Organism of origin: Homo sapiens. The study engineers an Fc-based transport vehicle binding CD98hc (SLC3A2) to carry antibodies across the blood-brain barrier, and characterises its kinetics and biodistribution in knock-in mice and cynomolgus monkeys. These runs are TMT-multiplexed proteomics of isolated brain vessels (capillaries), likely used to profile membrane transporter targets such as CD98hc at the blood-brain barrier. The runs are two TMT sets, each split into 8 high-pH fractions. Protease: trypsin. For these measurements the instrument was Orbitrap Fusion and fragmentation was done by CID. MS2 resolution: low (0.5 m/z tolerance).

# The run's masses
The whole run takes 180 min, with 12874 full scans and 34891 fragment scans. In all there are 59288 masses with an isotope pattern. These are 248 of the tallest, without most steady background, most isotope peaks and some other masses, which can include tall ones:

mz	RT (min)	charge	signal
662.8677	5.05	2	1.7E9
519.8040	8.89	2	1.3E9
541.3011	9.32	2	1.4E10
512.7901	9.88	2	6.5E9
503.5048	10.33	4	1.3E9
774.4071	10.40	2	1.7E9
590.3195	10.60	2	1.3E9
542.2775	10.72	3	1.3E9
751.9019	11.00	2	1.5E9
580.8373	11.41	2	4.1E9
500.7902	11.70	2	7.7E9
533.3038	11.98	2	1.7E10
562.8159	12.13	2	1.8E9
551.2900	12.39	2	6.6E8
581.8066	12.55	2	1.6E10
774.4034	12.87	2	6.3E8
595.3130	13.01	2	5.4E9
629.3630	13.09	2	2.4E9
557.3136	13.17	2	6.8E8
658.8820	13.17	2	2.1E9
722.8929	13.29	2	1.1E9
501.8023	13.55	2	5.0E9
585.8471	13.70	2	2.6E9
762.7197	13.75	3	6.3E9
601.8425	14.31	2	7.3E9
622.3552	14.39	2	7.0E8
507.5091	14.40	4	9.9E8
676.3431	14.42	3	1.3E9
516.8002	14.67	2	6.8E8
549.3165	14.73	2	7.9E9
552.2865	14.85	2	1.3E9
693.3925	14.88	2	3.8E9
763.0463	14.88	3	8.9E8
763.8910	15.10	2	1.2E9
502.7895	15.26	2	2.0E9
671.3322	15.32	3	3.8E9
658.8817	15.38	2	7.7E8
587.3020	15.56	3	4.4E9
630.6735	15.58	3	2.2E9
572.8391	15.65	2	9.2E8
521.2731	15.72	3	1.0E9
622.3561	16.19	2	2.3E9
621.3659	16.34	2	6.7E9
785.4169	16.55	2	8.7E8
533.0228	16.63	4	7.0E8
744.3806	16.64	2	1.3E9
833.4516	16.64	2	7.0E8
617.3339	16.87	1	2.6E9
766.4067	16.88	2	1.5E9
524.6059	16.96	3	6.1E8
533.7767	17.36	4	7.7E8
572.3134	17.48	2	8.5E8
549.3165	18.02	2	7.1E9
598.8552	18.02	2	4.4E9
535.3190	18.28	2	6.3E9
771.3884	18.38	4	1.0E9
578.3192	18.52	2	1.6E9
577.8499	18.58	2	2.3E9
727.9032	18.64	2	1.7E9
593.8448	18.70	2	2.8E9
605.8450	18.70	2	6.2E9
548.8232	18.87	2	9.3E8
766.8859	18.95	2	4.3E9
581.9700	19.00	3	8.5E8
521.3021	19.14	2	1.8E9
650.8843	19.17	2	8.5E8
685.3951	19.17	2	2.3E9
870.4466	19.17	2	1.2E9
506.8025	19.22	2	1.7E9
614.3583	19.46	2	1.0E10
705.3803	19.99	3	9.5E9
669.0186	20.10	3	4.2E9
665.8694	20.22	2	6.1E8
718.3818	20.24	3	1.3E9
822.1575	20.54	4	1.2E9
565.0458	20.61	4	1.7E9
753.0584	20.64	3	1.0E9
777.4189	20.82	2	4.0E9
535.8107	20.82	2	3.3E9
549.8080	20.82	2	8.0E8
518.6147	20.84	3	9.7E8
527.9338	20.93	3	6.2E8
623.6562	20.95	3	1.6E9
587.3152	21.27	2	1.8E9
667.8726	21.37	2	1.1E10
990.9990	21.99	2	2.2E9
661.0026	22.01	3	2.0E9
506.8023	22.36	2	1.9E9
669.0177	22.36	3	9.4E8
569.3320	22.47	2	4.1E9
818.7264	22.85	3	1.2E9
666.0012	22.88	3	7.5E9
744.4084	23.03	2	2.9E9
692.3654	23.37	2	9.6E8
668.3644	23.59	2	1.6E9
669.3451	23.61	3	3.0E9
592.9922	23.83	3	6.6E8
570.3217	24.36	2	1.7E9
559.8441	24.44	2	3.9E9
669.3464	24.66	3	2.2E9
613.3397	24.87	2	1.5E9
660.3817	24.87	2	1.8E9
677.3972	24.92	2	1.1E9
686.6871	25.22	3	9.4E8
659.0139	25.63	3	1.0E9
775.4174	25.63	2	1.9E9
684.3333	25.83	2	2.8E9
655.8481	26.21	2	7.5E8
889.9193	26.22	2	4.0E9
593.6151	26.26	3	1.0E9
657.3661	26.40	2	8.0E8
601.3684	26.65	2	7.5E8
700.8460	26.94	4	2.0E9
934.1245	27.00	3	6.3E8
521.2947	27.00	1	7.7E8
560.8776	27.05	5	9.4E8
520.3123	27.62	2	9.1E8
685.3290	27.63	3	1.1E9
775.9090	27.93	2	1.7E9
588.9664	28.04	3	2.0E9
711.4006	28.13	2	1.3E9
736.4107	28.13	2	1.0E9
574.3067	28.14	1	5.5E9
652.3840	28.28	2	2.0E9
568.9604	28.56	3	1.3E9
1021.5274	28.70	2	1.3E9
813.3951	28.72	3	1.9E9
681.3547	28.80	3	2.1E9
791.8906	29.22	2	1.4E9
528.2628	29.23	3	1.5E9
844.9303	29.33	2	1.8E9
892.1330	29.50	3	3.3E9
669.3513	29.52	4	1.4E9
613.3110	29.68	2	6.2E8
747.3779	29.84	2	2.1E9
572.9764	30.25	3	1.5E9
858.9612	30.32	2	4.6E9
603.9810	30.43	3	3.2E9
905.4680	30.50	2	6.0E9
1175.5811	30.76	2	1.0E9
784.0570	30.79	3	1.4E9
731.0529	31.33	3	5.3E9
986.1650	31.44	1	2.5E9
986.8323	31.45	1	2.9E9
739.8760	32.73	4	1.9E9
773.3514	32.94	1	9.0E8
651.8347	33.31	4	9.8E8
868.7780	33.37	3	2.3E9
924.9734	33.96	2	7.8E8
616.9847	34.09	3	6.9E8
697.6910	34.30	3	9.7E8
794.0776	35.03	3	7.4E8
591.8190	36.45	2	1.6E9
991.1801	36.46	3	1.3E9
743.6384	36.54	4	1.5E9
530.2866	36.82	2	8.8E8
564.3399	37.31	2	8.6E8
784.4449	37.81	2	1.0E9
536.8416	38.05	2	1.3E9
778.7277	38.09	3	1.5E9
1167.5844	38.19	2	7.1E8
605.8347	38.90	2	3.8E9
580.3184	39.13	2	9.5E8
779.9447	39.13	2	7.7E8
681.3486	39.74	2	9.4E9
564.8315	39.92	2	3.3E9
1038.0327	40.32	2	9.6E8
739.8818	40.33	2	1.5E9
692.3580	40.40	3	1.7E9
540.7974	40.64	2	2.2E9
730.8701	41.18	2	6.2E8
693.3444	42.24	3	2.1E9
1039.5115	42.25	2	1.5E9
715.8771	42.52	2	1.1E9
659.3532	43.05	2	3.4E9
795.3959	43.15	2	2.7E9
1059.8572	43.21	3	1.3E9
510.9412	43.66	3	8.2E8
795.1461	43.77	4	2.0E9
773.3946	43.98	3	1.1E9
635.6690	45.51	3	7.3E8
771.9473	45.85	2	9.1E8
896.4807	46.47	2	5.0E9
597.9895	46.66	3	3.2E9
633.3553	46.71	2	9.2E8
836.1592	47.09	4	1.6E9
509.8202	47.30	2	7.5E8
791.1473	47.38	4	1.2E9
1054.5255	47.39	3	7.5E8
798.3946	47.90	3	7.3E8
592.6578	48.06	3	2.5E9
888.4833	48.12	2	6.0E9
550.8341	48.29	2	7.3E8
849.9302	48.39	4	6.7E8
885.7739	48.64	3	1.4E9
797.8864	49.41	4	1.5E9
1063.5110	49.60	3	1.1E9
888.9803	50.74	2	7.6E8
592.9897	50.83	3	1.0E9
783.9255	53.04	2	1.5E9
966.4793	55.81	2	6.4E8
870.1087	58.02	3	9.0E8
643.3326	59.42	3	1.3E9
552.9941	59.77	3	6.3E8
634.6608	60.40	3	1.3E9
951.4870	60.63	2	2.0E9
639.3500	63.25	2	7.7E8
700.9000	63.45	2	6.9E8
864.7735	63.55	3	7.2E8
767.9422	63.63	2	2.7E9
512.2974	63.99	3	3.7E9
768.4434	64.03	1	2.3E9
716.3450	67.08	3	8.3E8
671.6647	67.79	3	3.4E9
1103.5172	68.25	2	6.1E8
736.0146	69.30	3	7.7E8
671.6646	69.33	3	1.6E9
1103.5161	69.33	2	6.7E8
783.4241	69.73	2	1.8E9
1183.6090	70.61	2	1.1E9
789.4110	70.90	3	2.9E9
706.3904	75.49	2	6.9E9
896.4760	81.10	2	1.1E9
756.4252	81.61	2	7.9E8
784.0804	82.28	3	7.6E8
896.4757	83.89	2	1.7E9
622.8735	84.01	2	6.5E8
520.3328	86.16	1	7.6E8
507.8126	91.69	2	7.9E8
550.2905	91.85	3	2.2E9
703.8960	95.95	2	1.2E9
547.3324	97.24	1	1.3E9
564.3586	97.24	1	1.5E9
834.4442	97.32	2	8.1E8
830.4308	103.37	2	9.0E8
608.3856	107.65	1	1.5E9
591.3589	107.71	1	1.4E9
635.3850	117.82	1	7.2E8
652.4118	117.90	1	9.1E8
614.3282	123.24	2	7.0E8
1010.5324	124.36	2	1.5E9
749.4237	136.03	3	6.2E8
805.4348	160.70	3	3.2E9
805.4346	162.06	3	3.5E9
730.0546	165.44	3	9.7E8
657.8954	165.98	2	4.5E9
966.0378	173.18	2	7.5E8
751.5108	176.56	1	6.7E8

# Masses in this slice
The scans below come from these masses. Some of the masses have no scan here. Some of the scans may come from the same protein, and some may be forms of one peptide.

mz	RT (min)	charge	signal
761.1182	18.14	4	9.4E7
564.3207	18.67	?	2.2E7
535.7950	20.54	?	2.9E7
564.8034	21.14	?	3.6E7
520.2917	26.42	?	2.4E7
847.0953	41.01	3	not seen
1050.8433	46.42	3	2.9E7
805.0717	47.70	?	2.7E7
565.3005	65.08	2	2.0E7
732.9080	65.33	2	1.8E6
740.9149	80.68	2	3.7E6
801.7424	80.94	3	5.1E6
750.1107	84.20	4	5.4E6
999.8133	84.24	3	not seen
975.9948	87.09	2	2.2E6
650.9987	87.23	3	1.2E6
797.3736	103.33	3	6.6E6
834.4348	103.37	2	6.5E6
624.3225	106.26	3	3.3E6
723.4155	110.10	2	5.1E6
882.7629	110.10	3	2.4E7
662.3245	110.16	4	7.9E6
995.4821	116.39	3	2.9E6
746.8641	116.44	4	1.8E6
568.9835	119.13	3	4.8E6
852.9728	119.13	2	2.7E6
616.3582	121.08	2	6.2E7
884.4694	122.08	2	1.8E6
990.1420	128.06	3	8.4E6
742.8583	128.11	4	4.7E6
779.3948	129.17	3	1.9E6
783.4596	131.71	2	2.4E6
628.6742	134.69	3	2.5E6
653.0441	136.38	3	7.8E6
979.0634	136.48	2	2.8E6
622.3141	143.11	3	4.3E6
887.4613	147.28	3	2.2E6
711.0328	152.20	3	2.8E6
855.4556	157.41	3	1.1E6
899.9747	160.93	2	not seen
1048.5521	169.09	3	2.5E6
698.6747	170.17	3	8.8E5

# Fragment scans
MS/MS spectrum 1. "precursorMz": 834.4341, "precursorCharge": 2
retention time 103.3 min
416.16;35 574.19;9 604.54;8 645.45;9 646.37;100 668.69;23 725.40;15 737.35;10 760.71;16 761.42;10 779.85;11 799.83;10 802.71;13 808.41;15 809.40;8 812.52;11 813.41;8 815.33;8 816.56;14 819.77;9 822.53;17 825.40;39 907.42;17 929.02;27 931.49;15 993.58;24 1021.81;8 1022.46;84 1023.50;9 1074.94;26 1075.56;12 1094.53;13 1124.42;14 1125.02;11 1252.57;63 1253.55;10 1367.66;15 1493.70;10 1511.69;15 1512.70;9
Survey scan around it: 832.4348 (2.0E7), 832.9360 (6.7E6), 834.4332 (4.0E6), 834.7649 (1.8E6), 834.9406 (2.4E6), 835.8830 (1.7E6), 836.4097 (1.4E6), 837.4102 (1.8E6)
First choice: unassigned

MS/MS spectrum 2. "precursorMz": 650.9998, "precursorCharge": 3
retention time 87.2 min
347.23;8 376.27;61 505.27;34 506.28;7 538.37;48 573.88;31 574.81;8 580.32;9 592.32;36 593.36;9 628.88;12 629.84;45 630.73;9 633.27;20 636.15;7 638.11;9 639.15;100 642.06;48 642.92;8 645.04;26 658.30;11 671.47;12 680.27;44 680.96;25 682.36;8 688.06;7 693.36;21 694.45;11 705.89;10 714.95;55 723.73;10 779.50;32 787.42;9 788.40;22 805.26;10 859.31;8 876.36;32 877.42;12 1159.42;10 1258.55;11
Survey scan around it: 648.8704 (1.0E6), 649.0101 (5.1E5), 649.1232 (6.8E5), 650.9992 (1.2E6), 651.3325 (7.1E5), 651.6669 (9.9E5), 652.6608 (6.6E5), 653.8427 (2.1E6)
First choice: LGNNC[+57.0215]VFAPADVTSEK[+229.1629]
Certainty: very strong
Protein: 3-hydroxyacyl-CoA dehydrogenase type-2 (HSD17B10, Q99714)
Peak labels:
347.23  y4++
376.27  y1
505.27  y2
506.28  y2 M+1
538.37  y8++
573.88  y9++
580.32  b11++
592.32  y3
593.36  y3 M+1
629.84  b12++
645.04  prec-H2O+++
658.30  b6
671.47  b13-H2O++
680.27  b13++
688.06  y11-H2O++
693.36  y4
694.45  y4 M+1
714.95  b14-H2O++
723.73  b14++
779.50  b15-H2O++
788.40  b15++
805.26  b7
859.31  b8-NH3
876.36  b8
877.42  b8 M+1
1159.42  b11
1258.55  b12

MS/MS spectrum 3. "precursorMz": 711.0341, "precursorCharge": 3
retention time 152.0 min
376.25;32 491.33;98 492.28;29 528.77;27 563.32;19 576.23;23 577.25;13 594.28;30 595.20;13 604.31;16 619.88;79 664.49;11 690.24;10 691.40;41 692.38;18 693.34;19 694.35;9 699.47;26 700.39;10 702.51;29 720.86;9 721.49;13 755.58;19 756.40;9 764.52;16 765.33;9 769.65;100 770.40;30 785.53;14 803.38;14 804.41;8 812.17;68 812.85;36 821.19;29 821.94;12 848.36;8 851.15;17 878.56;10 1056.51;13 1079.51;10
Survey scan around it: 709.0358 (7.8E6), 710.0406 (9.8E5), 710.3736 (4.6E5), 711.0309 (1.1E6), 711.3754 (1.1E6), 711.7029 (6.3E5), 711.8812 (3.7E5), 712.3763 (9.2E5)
First choice: TDITYP[+15.9949]AGFMDVISIDK[+229.1629]
Certainty: weak
Could also be: TDITYPAGFM[+15.9949]DVISIDK[+229.1629], very weak
The site of the modification is ambiguous.
Protein: Small ribosomal subunit protein eS4, X isoform (RPS4X, P62701)
Peak labels under the best match:
376.25  y1
491.33  y2
492.28  y2 M+1
576.23  b5-H2O
594.28  b5
595.20  b5 M+1
604.31  y3
664.49  b12++
691.40  y4
692.38  y4 M+1
720.86  b13++
755.58  b14-H2O++
764.52  b14++
769.65  y12++
812.17  b15-H2O++
821.19  b15++
851.15  y13++
878.56  b16++

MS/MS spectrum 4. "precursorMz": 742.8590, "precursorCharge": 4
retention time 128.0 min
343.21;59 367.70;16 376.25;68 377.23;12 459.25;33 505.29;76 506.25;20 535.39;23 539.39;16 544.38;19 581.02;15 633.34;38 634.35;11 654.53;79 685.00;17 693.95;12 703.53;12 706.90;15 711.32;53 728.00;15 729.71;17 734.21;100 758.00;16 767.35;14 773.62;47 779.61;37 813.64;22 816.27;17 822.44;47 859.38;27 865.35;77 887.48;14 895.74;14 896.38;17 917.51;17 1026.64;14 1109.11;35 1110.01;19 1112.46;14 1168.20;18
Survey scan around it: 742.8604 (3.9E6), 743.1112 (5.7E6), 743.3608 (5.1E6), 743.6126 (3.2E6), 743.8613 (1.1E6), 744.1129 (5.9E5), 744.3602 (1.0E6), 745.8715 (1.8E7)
First choice: [+229.1629]-LPPPPGEC[+57.0215]TFEQDEC[+57.0215]TFTQEK[+229.1629]
Certainty: very strong
Protein: MAM domain-containing protein 2 (MAMDC2, Q7Z304)
Peak labels:
343.21  b1
367.70  y4++
376.25  y1
377.23  y1 M+1
459.25  b7++
505.29  y2
506.25  y2 M+1
539.39  b8++
633.34  y3
654.53  b10-H2O++
693.95  y9++
728.00  b11++
734.21  y4
758.00  y10++
822.44  y11++
896.38  y12++
917.51  b7
1026.64  y14++
1109.11  b17-H2O++
1168.20  y17++

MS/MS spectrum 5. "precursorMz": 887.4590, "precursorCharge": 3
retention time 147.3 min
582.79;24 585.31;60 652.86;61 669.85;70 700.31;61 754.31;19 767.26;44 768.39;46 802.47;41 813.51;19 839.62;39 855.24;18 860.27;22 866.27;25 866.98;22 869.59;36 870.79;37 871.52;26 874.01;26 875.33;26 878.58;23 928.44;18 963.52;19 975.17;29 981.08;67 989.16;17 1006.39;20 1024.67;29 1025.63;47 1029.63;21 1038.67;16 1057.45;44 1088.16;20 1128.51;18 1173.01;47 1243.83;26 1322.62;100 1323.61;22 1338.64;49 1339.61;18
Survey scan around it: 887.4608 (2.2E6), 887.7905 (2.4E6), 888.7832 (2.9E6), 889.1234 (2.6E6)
First choice: [+229.1629]-SLYSSPVNSSAPLAEDIDPELAR
Certainty: strong
Protein: Hepatocyte growth factor-regulated tyrosine kinase substrate (HGS, O14964)
Peak labels:
582.79  b9++
585.31  y5
652.86  b11-H2O++
669.85  y12++
700.31  y6
767.26  b13++ or b5
802.47  b14++
813.51  y7
866.98  b15++
928.44  y8
963.52  b7
981.08  b17++
1029.63  b18-H2O++
1038.67  b18++
1057.45  y9
1128.51  y10
1173.01  y22++
1243.83  b22++
1322.62  b11
1323.61  b11 M+1
1338.64  y12
1339.61  y12 M+1

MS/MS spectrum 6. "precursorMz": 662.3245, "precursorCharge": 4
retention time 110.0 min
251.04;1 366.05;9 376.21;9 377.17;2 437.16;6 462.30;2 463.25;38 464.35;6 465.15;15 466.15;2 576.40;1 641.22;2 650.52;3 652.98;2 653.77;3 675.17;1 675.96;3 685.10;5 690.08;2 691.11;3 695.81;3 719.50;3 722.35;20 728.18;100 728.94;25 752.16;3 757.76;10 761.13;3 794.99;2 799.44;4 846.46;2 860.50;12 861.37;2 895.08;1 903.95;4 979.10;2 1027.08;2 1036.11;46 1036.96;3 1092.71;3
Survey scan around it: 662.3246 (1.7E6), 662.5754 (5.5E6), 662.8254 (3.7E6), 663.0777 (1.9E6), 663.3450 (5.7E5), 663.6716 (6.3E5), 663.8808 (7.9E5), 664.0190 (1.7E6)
First choice: SYDVPPPPMEPDHPFYSNISK[+229.1629]
Certainty: strong
Protein: Phosphoglycerate mutase 1 (PGAM1, P18669) (or a close relative)
Peak labels:
251.04  b2
366.05  b3
376.21  y1
377.17  y1 M+1
437.16  a4
463.25  y2
464.35  y2 M+1
465.15  b4
466.15  b4 M+1
695.81  y16+++
728.18  y17+++
761.13  y18+++
799.44  y19+++
1027.08  b18-H2O++
1036.11  b18++
1092.71  b19++

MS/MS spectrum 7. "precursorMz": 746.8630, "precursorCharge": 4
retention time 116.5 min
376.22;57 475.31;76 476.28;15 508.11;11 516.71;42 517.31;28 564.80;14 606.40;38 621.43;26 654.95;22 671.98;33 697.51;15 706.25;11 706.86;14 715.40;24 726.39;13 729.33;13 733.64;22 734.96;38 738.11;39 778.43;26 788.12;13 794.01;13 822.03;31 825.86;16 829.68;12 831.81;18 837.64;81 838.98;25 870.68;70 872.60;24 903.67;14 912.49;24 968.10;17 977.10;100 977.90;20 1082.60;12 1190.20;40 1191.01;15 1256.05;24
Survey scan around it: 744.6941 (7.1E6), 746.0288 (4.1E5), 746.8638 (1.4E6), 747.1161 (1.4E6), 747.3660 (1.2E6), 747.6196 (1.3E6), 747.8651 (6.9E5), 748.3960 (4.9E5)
First choice: AYHEQLSVAEITSSC[+57.0215]FEPNSQMVK[+229.1629]
Certainty: very strong
Protein: Tubulin alpha-8 chain (TUBA8, Q9NY65)
Peak labels:
376.22  y1
475.31  y2
476.28  y2 M+1
516.71  y7++
564.80  b10++
606.40  y3
621.43  b11++
654.95  y9++
671.98  b12++
706.25  b13-H2O++
715.40  b13++
734.96  y10++
778.43  y11++
822.03  y12++
838.98  b15++
872.60  y13++
903.67  b16-H2O++
912.49  b16++
968.10  b17-H2O++
977.10  b17++
1082.60  b19++
1190.20  b21++
1256.05  b22++

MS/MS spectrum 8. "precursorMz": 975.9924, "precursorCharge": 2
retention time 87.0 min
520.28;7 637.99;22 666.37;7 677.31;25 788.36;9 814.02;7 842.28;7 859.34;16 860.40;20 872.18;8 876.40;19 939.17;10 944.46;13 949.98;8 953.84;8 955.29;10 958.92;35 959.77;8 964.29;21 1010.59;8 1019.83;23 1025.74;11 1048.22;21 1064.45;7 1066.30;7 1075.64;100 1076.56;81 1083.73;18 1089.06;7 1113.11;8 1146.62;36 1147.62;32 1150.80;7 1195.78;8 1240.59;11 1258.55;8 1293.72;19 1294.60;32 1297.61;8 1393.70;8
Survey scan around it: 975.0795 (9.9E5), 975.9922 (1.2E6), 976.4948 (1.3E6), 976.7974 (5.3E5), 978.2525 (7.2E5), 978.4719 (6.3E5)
First choice: LGNNC[+57.0215]VFAPADVTSEK[+229.1629]
Certainty: strong
Protein: 3-hydroxyacyl-CoA dehydrogenase type-2 (HSD17B10, Q99714)
Peak labels:
788.36  b7-NH3
859.34  b8-NH3
876.40  b8
1075.64  y8
1076.56  y8 M+1
1146.62  y9
1147.62  y9 M+1
1240.59  b12-H2O
1258.55  b12
1293.72  y10

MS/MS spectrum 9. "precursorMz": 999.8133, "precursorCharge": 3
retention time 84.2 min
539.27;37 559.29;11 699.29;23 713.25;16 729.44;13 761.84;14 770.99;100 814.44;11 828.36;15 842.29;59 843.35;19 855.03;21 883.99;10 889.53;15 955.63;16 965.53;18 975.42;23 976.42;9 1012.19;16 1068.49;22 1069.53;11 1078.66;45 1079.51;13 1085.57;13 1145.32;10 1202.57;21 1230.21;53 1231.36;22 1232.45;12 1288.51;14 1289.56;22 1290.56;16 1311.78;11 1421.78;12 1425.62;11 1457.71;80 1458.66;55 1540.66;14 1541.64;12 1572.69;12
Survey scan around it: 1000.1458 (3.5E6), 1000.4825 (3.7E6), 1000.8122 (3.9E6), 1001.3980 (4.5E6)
First choice: [+229.1629]-GGSAGPGEPEYGHDPASGGIFSSDYK[+229.1629]
Certainty: very strong
Protein: AP-3 complex subunit beta-2 (AP3B2, Q13367)
Peak labels:
539.27  y2
559.29  b5
713.25  b7 or b13++
729.44  y12++
761.84  b14-H2O++
770.99  b14++
828.36  y5
842.29  b8
843.35  b8 M+1
855.03  b16++
883.99  y15++
889.53  b17-H2O++
955.63  b19++
965.53  y16++
975.42  y6
976.42  y6 M+1
1012.19  b20++
1068.49  b10
1069.53  b10 M+1
1078.66  y18++
1085.57  b21++
1202.57  y9
1230.21  b24++
1288.51  b12
1289.56  y10
1290.56  y10 M+1
1311.78  b25++
1425.62  b13
1457.71  y12
1458.66  y12 M+1
1540.66  b14
1541.64  b14 M+1
1572.69  y13

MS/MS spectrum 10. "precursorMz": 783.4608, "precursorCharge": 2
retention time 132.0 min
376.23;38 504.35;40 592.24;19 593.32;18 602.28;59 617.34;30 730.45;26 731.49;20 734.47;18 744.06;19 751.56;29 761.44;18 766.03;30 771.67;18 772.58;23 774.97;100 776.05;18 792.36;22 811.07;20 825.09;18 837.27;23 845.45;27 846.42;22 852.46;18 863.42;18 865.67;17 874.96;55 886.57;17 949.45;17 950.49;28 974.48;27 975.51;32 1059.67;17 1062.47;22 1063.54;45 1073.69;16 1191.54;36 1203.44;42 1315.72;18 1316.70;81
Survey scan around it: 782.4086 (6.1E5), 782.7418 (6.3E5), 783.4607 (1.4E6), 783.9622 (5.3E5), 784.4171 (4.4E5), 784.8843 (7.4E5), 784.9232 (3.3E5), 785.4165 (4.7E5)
First choice: [+229.1629]-YLWEQLQK[+229.1629]
Certainty: very weak
Protein: Mediator of RNA polymerase II transcription subunit 12 (MED12, Q93074), if the peptide is right
Peak labels:
376.23  y1
504.35  y2
617.34  y3
949.45  b5
1062.47  b6

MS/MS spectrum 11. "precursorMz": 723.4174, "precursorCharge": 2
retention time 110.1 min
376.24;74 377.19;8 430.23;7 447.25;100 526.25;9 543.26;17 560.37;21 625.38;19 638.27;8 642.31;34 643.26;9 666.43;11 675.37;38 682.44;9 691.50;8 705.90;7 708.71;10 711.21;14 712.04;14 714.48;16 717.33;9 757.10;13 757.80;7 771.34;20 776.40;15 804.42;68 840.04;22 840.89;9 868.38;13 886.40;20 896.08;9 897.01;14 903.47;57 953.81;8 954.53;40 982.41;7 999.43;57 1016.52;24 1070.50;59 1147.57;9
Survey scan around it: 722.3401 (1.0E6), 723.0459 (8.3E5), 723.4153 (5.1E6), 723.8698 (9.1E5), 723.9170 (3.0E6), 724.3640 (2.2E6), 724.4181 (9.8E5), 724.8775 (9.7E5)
First choice: LGQMLVEDIAK[+229.1629]
Certainty: very strong
Protein: Glutathione hydrolase 5 proenzyme (GGT5, P36269)
Peak labels:
376.24  y1
377.19  y1 M+1
447.25  y2
526.25  b5-NH3
543.26  b5
560.37  y3
625.38  b6-NH3
638.27  y9++
642.31  b6
643.26  b6 M+1
675.37  y4
714.48  prec-H2O++
771.34  b7
804.42  y5
868.38  b8-H2O
886.40  b8
903.47  y6
982.41  b9-NH3
999.43  b9
1016.52  y7
1070.50  b10
1147.57  y8

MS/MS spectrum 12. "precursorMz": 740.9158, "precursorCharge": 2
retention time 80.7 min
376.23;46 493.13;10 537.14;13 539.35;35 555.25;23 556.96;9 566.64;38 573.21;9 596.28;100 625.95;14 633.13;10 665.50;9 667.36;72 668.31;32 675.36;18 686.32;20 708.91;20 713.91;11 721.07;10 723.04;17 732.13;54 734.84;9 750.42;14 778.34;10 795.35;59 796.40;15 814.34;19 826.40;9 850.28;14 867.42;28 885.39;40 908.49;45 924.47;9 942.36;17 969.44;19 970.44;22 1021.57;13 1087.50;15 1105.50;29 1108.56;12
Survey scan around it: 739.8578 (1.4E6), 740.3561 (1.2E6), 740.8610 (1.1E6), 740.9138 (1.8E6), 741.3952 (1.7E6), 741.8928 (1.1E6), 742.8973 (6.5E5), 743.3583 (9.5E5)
First choice: ETAASLLQAGYK[+229.1629]
Certainty: very strong
Protein: Prothrombin (F2, P00734)
Peak labels:
376.23  y1
539.35  y2
555.25  b6-H2O
573.21  b6
596.28  y3
625.95  y10++
667.36  y4
668.31  y4 M+1
686.32  b7
732.13  prec-H2O++
778.34  y5-NH3
795.35  y5
814.34  b8
867.42  b9-H2O
885.39  b9
908.49  y6
924.47  b10-H2O
942.36  b10
1021.57  y7
1087.50  b11-H2O
1105.50  b11
1108.56  y8

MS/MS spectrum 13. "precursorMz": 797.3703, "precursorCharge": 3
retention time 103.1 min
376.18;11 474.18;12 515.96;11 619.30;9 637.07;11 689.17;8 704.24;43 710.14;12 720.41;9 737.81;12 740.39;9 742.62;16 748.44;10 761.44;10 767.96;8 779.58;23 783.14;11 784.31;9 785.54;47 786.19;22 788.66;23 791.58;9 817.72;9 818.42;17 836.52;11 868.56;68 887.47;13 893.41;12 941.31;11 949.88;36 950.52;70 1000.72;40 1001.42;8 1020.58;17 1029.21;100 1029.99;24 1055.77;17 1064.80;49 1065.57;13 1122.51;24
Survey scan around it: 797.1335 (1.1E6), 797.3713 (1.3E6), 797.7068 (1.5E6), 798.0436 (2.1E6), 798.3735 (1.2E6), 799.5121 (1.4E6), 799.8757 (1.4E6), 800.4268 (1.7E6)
First choice: FDAGTYTC[+57.0215]TTLEHGFSQTVVR
Certainty: very strong
Protein: Semaphorin-3G (SEMA3G, Q9NS98)
Peak labels:
474.18  y4 or b5-H2O
515.96  y9++
637.07  y11++
689.17  y6
710.14  y19+++
737.81  y13++
740.39  b13-H2O++
791.58  prec-H2O+++
836.52  y7
868.56  y15++
893.41  y8
949.88  y16++
1000.72  y17++
1029.21  y18++
1064.80  y19++
1122.51  y20++

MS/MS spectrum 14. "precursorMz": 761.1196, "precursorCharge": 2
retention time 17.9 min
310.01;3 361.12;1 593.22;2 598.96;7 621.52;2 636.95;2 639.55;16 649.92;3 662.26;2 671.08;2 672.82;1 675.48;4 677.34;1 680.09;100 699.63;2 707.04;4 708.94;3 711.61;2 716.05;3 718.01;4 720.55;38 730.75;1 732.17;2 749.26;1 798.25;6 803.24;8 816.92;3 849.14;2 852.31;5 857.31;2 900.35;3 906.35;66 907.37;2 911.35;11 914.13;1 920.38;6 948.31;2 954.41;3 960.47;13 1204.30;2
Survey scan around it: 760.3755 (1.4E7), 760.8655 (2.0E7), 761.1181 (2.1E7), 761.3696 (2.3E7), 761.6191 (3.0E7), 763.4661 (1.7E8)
First choice: none found

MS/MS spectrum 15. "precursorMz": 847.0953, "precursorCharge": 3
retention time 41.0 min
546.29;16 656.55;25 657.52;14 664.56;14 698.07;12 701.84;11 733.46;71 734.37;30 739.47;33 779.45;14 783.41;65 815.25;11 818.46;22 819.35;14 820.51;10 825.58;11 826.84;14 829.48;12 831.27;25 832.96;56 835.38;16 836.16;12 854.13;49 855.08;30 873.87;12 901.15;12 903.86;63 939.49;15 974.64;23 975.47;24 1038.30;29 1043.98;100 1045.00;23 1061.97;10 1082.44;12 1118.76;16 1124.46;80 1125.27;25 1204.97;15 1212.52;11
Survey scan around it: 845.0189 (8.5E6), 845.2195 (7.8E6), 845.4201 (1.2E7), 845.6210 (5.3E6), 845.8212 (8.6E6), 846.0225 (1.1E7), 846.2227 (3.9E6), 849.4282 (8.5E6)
First choice: no peptide assigned

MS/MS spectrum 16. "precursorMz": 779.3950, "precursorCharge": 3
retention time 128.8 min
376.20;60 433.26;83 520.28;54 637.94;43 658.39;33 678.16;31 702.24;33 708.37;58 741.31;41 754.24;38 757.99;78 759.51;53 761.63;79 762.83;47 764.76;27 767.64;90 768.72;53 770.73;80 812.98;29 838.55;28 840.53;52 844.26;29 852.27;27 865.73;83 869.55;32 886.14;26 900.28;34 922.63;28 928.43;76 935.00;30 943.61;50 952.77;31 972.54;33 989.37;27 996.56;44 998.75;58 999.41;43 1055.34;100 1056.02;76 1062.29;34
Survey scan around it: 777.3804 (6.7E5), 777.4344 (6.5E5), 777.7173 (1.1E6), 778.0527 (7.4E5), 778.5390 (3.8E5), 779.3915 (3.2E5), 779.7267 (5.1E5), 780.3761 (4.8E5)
First choice: DVLEGYNGTIFAYGQTSSGK[+229.1629]
Certainty: moderate
Protein: Kinesin-1 heavy chain (KIF5B, P33176) (or a close relative), if the peptide is right
Peak labels:
376.20  y1
433.26  y2
520.28  y3
637.94  y10++
708.37  y5
764.76  y13-NH3++ or y13-H2O++
865.73  b16++
952.77  b18++

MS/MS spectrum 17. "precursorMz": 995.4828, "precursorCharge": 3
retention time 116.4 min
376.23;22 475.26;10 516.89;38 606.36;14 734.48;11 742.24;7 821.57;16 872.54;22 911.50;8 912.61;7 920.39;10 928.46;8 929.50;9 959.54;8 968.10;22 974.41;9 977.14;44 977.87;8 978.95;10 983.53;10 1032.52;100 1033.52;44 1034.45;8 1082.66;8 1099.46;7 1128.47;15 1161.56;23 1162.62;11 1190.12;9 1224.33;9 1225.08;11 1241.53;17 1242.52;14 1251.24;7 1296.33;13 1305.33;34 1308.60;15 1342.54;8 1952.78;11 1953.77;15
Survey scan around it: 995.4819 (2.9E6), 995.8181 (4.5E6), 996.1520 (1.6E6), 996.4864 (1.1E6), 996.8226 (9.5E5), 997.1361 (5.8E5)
The same neutral mass as scan 7, in a different charge state and at about the same time. Recurring here: scan 7's b17++, b19++, b21++, y1, y2, y3, y7++ and y13++.
First choice: AYHEQLSVAEITSSC[+57.0215]FEPNSQMVK[+229.1629]
Certainty: very strong
Protein: Tubulin alpha-8 chain (TUBA8, Q9NY65)
Peak labels:
376.23  y1
475.26  y2
516.89  y7++
606.36  y3
734.48  y4
742.24  b6
821.57  y5
872.54  y13++
920.39  y14-NH3++ or y14-H2O++
928.46  b8
968.10  b17-H2O++
977.14  b17++
1032.52  y7
1033.52  y7 M+1
1082.66  b19++
1128.47  b10
1161.56  y8
1162.62  y8 M+1
1190.12  b21++
1241.53  b11
1296.33  b23-H2O++ or b23-NH3++
1305.33  b23++
1308.60  y9
1342.54  b12
1952.78  b17
1953.77  b17 M+1

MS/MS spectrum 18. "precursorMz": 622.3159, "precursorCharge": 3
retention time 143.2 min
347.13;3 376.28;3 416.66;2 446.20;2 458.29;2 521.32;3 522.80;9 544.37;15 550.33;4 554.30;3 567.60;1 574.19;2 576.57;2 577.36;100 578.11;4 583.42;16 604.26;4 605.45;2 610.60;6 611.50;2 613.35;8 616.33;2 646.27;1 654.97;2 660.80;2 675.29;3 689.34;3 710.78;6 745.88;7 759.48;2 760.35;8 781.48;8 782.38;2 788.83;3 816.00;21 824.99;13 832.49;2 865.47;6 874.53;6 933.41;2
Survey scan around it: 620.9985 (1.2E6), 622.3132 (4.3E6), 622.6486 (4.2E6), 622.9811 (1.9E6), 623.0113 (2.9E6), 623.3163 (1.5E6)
First choice: unassigned

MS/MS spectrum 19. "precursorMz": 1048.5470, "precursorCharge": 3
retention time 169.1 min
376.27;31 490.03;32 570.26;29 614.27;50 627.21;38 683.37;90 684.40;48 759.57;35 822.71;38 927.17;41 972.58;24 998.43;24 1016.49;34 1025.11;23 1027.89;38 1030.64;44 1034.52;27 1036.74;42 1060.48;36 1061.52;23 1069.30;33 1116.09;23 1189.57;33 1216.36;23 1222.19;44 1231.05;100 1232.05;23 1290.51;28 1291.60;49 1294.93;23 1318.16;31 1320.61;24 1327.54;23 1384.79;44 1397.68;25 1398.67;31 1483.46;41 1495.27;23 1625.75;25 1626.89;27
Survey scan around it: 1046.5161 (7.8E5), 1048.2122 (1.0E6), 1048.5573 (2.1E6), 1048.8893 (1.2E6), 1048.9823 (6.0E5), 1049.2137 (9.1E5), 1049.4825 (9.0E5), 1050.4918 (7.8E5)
First choice: [+229.1629]-GLLGLPEEETELDN[+0.9840]LTEFNTAHNK[+229.1629]
Certainty: very weak
Could also be: [+229.1629]-GLLGLPEEETELDNLTEFN[+0.9840]TAHNK[+229.1629], very weak; [+229.1629]-GLLGLPEEETELDNLTEFNTAHNK[+229.1629] as its M+1 isotope, very weak
Protein: Nuclear inhibitor of protein phosphatase 1 (PPP1R8, Q12972), if the peptide is right
Peak labels under the best match:
376.27  y1
490.03  y2
570.26  b4
627.21  y3
683.37  b5
684.40  b5 M+1
927.17  b15++
1060.48  y7
1061.52  y7 M+1
1116.09  b18++
1189.57  y8
1231.05  y19++
1290.51  y9
1327.54  b22++
1384.79  b23++
1397.68  b11
1625.75  b13
1626.89  b13 M+1

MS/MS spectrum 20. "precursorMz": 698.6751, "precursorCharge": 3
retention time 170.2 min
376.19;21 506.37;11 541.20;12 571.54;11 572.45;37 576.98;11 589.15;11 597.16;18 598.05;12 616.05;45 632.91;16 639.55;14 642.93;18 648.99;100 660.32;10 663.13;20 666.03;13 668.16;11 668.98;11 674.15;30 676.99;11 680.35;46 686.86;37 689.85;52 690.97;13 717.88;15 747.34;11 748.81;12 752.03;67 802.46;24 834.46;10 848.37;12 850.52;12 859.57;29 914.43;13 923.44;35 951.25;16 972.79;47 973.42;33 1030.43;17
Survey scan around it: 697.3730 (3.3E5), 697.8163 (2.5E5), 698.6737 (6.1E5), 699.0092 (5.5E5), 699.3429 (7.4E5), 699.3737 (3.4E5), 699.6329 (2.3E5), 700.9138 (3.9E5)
First choice: [+229.1629]-IVEGSDAEIGM[+15.9949]SPWQVM
Certainty: strong
Protein: Prothrombin (F2, P00734)
Peak labels:
571.54  b3
572.45  b9++
660.32  y5
717.88  b12++
747.34  y6
802.46  a6
850.52  b14-H2O++
859.57  b14++
914.43  b15-H2O++
923.44  b15++
951.25  y8
972.79  b16++
1030.43  b8

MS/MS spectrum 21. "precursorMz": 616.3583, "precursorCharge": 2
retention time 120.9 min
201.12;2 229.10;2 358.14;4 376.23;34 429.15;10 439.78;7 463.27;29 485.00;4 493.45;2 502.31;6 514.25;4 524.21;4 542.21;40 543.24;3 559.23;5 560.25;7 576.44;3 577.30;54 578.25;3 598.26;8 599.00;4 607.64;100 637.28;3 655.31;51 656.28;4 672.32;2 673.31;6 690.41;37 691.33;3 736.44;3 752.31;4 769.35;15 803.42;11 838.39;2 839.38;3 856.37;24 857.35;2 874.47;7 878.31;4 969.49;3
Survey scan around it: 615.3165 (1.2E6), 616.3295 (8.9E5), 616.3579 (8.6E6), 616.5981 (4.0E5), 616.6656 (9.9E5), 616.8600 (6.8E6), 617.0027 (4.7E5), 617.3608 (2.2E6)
First choice: DLEALLNSK[+229.1629]
Certainty: very strong
Protein: Prelamin-A/C (LMNA, P02545)
Peak labels:
201.12  a2
229.10  b2
358.14  b3
376.23  y1
429.15  b4
463.27  y2
502.31  y7++
514.25  a5
524.21  b5-H2O
542.21  b5
543.24  b5 M+1
560.25  y3-NH3
577.30  y3
578.25  y3 M+1
607.64  prec-H2O++
637.28  b6-H2O
655.31  b6
656.28  b6 M+1
672.32  y4-H2O
673.31  y4-NH3
690.41  y4
691.33  y4 M+1
752.31  b7-NH3
769.35  b7
803.42  y5
838.39  b8-H2O
839.38  b8-NH3
856.37  b8
857.35  b8 M+1
874.47  y6

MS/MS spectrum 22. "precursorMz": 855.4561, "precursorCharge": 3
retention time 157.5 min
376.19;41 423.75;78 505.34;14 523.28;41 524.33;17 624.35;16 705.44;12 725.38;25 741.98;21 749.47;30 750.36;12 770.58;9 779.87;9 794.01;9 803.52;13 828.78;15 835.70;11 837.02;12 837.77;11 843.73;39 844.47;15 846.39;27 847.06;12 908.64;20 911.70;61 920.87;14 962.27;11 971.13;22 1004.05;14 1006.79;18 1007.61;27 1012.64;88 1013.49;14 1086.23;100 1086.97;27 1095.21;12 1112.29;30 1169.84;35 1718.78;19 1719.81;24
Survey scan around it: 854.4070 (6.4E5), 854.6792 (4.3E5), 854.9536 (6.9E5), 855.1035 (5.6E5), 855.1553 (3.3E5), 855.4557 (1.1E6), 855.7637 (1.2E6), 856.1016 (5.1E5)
First choice: IIDPLPPIDHSEIDYPPFEK[+229.1629]
Certainty: strong
Protein: ATP-dependent RNA helicase DDX42 (DDX42, Q86XP3)
Peak labels:
376.19  y1
423.75  y5++
505.34  y2
741.98  y17+++
749.47  y4
750.36  y4 M+1
844.47  y12-H2O++
846.39  y5
908.64  b16++
1006.79  y15++
1086.23  b19-H2O++
1095.21  b19++
1112.29  y17++
1169.84  y18++
1718.78  b15
1719.81  b15 M+1

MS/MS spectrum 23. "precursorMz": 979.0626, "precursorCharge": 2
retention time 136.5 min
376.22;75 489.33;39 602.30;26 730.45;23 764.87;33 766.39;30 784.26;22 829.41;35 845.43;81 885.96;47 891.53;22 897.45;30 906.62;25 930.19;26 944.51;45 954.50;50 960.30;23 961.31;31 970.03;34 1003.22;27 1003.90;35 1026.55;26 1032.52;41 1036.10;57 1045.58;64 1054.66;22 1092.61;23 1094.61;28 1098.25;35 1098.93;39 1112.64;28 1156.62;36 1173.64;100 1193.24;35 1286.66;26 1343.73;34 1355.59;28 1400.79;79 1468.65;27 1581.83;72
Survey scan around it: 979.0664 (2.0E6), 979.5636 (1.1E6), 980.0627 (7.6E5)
First choice: SVIEQGGIQTVDQLIK[+229.1629]
Certainty: very strong
Protein: Programmed cell death 6-interacting protein (PDCD6IP, Q8WUM4)
Peak labels:
376.22  y1
489.33  y2
602.30  y3
730.45  y4
764.87  y12++
766.39  b8-H2O
784.26  b8
829.41  y13++
845.43  y5
885.96  y14++
944.51  y6
970.03  prec-H2O++
1045.58  y7
1094.61  b11-H2O
1112.64  b11
1173.64  y8
1286.66  y9
1343.73  y10
1355.59  b13
1400.79  y11
1468.65  b14
1581.83  b15

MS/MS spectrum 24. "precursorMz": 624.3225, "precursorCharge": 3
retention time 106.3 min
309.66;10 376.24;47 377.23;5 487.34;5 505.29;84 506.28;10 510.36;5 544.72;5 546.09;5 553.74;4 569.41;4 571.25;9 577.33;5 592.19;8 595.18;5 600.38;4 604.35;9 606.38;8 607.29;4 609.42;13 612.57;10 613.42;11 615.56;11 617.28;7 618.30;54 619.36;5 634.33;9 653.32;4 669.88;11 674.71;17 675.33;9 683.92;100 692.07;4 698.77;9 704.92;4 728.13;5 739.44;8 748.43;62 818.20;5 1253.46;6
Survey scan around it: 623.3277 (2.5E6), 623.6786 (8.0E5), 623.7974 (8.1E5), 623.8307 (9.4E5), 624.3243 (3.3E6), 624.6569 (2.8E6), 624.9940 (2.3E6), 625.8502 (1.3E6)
First choice: VHPEPGTWDSFLEK[+229.1629]
Certainty: very strong
Protein: Sulfotransferase 1A1 (SULT1A1, P50225)
Peak labels:
376.24  y1
377.23  y1 M+1
487.34  y2-H2O
505.29  y2
506.28  y2 M+1
510.36  b9++
544.72  b10-H2O++
553.74  b10++
577.33  y7++
600.38  y3-H2O
617.28  b6
674.71  b12-H2O++
683.92  b12++
704.92  y10++
739.44  b13-H2O++
748.43  b13++
1253.46  b11

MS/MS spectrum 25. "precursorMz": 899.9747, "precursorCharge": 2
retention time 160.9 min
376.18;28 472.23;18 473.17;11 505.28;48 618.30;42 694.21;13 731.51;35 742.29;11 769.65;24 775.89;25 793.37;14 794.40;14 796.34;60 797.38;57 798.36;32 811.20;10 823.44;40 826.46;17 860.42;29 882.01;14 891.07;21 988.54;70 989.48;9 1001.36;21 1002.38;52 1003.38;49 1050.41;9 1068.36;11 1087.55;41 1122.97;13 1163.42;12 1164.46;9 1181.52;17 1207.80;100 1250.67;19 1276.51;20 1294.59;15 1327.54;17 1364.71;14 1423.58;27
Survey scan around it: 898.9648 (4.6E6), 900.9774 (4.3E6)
First choice: TFGENYVQELLEK[+229.1629]
Certainty: very strong
Protein: Pyridoxal phosphate homeostasis protein (PLPBP, O94903)
Peak labels:
376.18  y1
505.28  y2
618.30  y3
694.21  b6-H2O
731.51  y4
775.89  y11++
793.37  b7-H2O
811.20  b7
860.42  y5
891.07  prec-H2O++
988.54  y6
989.48  y6 M+1
1050.41  b9-H2O
1068.36  b9
1087.55  y7
1163.42  b10-H2O
1181.52  b10
1250.67  y8
1276.51  b11-H2O
1294.59  b11
1364.71  y9
1423.58  b12

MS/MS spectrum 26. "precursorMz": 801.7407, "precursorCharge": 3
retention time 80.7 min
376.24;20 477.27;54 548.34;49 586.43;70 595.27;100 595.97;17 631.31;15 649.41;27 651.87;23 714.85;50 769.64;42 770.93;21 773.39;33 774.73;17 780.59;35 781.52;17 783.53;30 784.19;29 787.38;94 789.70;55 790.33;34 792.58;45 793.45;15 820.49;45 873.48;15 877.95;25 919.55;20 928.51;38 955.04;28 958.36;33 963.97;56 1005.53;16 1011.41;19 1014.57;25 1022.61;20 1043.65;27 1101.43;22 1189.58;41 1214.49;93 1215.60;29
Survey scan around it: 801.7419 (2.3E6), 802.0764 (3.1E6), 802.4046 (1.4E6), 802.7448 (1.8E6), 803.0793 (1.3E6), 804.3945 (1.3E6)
First choice: GHFPAAYVEELPSNAGNTATK[+229.1629]
Certainty: strong
Protein: Nostrin (NOSTRIN, Q8IVI9)
Peak labels:
376.24  y1
477.27  y2
548.34  y3
595.27  y10++
631.31  y4-H2O
649.41  y4
651.87  y11++
783.53  b15-H2O++
792.58  b15++
820.49  y6
873.48  y7-H2O
877.95  b17++
919.55  b18-H2O++
928.51  b18++
955.04  b19-H2O++
963.97  b19++
1005.53  y8
1014.57  b20++
1022.61  y18-H2O++
1101.43  b10
1189.58  y10
1214.49  b11
1215.60  b11 M+1

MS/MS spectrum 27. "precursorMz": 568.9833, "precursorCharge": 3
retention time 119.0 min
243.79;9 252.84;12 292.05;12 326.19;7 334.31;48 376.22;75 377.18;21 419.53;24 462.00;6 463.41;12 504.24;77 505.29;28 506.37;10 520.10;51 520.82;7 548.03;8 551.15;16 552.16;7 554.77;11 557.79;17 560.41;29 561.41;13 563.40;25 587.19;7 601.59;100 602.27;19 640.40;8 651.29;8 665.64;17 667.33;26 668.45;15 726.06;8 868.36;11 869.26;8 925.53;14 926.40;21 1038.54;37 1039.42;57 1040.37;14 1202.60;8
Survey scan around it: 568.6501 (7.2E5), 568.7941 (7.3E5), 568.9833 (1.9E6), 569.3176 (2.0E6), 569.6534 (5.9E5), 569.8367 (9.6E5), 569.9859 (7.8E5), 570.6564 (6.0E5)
First choice: DPLNETVVGLYQK[+229.1629]
Certainty: very strong
Protein: Myosin-7 (MYH7, P12883) (or a close relative)
Peak labels:
252.84  y2++
326.19  b3
334.31  y3++
376.22  y1
377.18  y1 M+1
419.53  y5++
463.41  b9++
504.24  y2
505.29  y2 M+1
520.10  b10++
551.15  b5-H2O
601.59  b11++
665.64  b12++
667.33  y3
668.45  y3 M+1
868.36  b8
925.53  b9
1038.54  b10

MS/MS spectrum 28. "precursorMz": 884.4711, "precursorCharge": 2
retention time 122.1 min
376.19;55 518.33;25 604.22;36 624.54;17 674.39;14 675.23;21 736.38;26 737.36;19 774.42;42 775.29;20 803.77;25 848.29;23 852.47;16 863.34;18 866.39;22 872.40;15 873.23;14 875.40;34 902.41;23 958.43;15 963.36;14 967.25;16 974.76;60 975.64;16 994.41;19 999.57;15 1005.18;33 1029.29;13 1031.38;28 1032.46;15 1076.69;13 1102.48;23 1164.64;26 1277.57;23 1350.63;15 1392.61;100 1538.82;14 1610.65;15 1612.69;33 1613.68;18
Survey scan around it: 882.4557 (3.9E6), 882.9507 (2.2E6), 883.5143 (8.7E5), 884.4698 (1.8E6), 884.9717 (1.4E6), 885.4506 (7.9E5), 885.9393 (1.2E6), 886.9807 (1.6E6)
First choice: [+229.1629]-GMGEAVQEFVDK[+229.1629]
Certainty: very strong
Protein: Double-strand break repair protein MRE11 (MRE11, P49959)
Peak labels:
376.19  y1
604.22  b4
675.23  b5
737.36  y4
774.42  b6
775.29  b6 M+1
866.39  y5
875.40  prec-H2O++
902.41  b7
994.41  y6
1031.38  b8
1032.46  b8 M+1
1164.64  y8
1277.57  b10
1350.63  y10
1392.61  b11

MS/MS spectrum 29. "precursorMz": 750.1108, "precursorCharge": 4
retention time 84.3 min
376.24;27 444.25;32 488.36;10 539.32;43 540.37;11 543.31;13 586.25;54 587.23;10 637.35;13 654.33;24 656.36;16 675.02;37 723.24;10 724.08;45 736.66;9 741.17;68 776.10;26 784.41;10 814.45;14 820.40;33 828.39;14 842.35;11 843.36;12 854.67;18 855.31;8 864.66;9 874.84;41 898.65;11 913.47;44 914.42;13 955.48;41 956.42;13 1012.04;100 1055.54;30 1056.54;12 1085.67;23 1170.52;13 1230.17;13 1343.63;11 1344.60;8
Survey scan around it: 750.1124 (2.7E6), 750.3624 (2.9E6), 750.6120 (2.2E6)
Same neutral mass as scan 9, at another charge and at about the same time. Recurring here: scan 9's b8, b19++, b20++, b21++, b24++, y2 and y5.
First choice: [+229.1629]-GGSAGPGEPEYGHDPASGGIFSSDYK[+229.1629]
Certainty: strong
Protein: AP-3 complex subunit beta-2 (AP3B2, Q13367)
Peak labels:
376.24  y1
488.36  y6++
539.32  y2
540.37  y2 M+1
637.35  y3-NH3
654.33  y3
656.36  b6
741.17  y4
828.39  y5
842.35  b8
855.31  y14++ or b16++
898.65  b17++ or y25-H2O+++
955.48  b19++
1012.04  b20++
1085.67  b21++
1230.17  b24++
1343.63  y11-NH3
1344.60  y11-NH3 M+1

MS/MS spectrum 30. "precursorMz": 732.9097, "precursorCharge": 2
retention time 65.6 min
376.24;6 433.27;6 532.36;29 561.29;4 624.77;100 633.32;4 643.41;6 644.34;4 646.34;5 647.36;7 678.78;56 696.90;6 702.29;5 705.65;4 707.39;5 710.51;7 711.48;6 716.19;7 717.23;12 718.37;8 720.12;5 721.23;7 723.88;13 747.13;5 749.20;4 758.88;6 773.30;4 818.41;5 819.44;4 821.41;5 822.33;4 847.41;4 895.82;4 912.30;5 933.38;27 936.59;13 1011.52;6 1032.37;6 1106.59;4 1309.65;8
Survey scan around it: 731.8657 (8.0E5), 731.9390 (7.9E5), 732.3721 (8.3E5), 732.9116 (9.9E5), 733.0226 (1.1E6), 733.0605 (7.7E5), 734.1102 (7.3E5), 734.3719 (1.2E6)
First choice: [+229.1629]-ETWTAN[+0.9840]VGK[+229.1629]
Certainty: very strong
Protein: Prothrombin (F2, P00734)
Peak labels:
376.24  y1
433.27  y2
532.36  y3
646.34  b3
647.36  y4
718.37  y5
723.88  prec-H2O++
818.41  b5
933.38  b6
1032.37  b7
1106.59  y8

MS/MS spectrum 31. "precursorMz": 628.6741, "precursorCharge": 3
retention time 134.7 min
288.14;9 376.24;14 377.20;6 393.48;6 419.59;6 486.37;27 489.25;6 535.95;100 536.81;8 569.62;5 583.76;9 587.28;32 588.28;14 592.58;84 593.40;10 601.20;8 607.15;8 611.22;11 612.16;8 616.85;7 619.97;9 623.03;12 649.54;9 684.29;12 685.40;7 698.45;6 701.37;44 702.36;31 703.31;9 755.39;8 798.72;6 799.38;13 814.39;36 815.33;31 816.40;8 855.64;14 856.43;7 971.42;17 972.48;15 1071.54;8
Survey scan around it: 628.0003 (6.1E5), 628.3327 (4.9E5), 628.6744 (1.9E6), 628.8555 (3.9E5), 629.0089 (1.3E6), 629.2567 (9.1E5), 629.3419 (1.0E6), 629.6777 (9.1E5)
First choice: [+229.1629]-EEPVTADVINPMALR
Certainty: very strong
Protein: U4/U6.U5 tri-snRNP-associated protein 1 (SART1, O43290)
Peak labels:
288.14  y2
486.37  b7++
535.95  b8++
583.76  b9-H2O++ or b9-NH3++
587.28  y5
588.28  y5 M+1
592.58  b9++
649.54  b10++
684.29  b4
685.40  b4 M+1
701.37  y6
799.38  b13++
814.39  y7
855.64  b14++
856.43  b6
971.42  b7

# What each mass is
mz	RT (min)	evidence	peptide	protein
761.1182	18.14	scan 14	unknown	-
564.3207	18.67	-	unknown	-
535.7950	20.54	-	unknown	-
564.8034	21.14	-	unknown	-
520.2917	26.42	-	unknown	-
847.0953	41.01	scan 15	unknown	-
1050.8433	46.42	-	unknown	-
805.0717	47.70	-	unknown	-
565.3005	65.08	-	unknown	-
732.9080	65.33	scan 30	[+229.1629]-ETWTAN[+0.9840]VGK[+229.1629]	F2
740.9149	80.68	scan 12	ETAASLLQAGYK[+229.1629]	F2
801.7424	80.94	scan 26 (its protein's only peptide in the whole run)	GHFPAAYVEELPSNAGNTATK[+229.1629]	NOSTRIN (rests on one peptide)
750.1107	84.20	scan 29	[+229.1629]-GGSAGPGEPEYGHDPASGGIFSSDYK[+229.1629]	AP3B2
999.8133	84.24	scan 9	[+229.1629]-GGSAGPGEPEYGHDPASGGIFSSDYK[+229.1629]	AP3B2
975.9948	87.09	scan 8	LGNNC[+57.0215]VFAPADVTSEK[+229.1629]	HSD17B10
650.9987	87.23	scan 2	LGNNC[+57.0215]VFAPADVTSEK[+229.1629]	HSD17B10
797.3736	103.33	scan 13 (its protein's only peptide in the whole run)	FDAGTYTC[+57.0215]TTLEHGFSQTVVR	SEMA3G (rests on one peptide)
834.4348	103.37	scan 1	unknown	-
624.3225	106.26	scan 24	VHPEPGTWDSFLEK[+229.1629]	SULT1A1
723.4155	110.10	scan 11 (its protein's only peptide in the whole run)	LGQMLVEDIAK[+229.1629]	GGT5 (rests on one peptide)
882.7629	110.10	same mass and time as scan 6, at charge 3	SYDVPPPPMEPDHPFYSNISK[+229.1629]	PGAM1 (or a close relative)
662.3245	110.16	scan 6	SYDVPPPPMEPDHPFYSNISK[+229.1629]	PGAM1 (or a close relative)
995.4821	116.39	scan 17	AYHEQLSVAEITSSC[+57.0215]FEPNSQMVK[+229.1629]	TUBA8
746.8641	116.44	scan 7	AYHEQLSVAEITSSC[+57.0215]FEPNSQMVK[+229.1629]	TUBA8
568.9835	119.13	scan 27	DPLNETVVGLYQK[+229.1629]	MYH7 (or a close relative)
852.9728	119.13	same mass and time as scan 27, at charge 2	DPLNETVVGLYQK[+229.1629]	MYH7 (or a close relative)
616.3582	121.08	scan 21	DLEALLNSK[+229.1629]	LMNA
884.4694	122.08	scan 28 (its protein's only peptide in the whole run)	[+229.1629]-GMGEAVQEFVDK[+229.1629]	MRE11 (rests on one peptide)
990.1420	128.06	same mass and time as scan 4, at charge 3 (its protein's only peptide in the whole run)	[+229.1629]-LPPPPGEC[+57.0215]TFEQDEC[+57.0215]TFTQEK[+229.1629]	MAMDC2 (rests on one peptide)
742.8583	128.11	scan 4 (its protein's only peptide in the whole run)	[+229.1629]-LPPPPGEC[+57.0215]TFEQDEC[+57.0215]TFTQEK[+229.1629]	MAMDC2 (rests on one peptide)
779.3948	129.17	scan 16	DVLEGYNGTIFAYGQTSSGK[+229.1629] (uncertain)	KIF5B (or a close relative), if the peptide is right
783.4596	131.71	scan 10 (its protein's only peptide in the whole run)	[+229.1629]-YLWEQLQK[+229.1629] (only a guess)	MED12, if the peptide is right (rests on one peptide)
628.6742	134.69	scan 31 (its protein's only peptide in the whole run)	[+229.1629]-EEPVTADVINPMALR	SART1 (rests on one peptide)
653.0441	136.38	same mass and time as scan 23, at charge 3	SVIEQGGIQTVDQLIK[+229.1629]	PDCD6IP
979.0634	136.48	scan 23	SVIEQGGIQTVDQLIK[+229.1629]	PDCD6IP
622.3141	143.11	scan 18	unknown	-
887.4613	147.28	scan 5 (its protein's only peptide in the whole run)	[+229.1629]-SLYSSPVNSSAPLAEDIDPELAR	HGS (rests on one peptide)
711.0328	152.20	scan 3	TDITYP[+15.9949]AGFMDVISIDK[+229.1629] (site uncertain)	RPS4X
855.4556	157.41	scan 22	IIDPLPPIDHSEIDYPPFEK[+229.1629]	DDX42
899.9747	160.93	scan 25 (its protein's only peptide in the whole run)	TFGENYVQELLEK[+229.1629]	PLPBP (rests on one peptide)
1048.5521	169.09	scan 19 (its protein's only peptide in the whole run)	[+229.1629]-GLLGLPEEETELDN[+0.9840]LTEFNTAHNK[+229.1629] (only a guess)	PPP1R8, if the peptide is right (rests on one peptide)
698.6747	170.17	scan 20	[+229.1629]-IVEGSDAEIGM[+15.9949]SPWQVM	F2

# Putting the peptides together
- Scans 12, 20 and 30: 3 peptides of Prothrombin (F2, P00734). These scans cover residues 364-380, 487-498 and 509-517 of its 622 residues.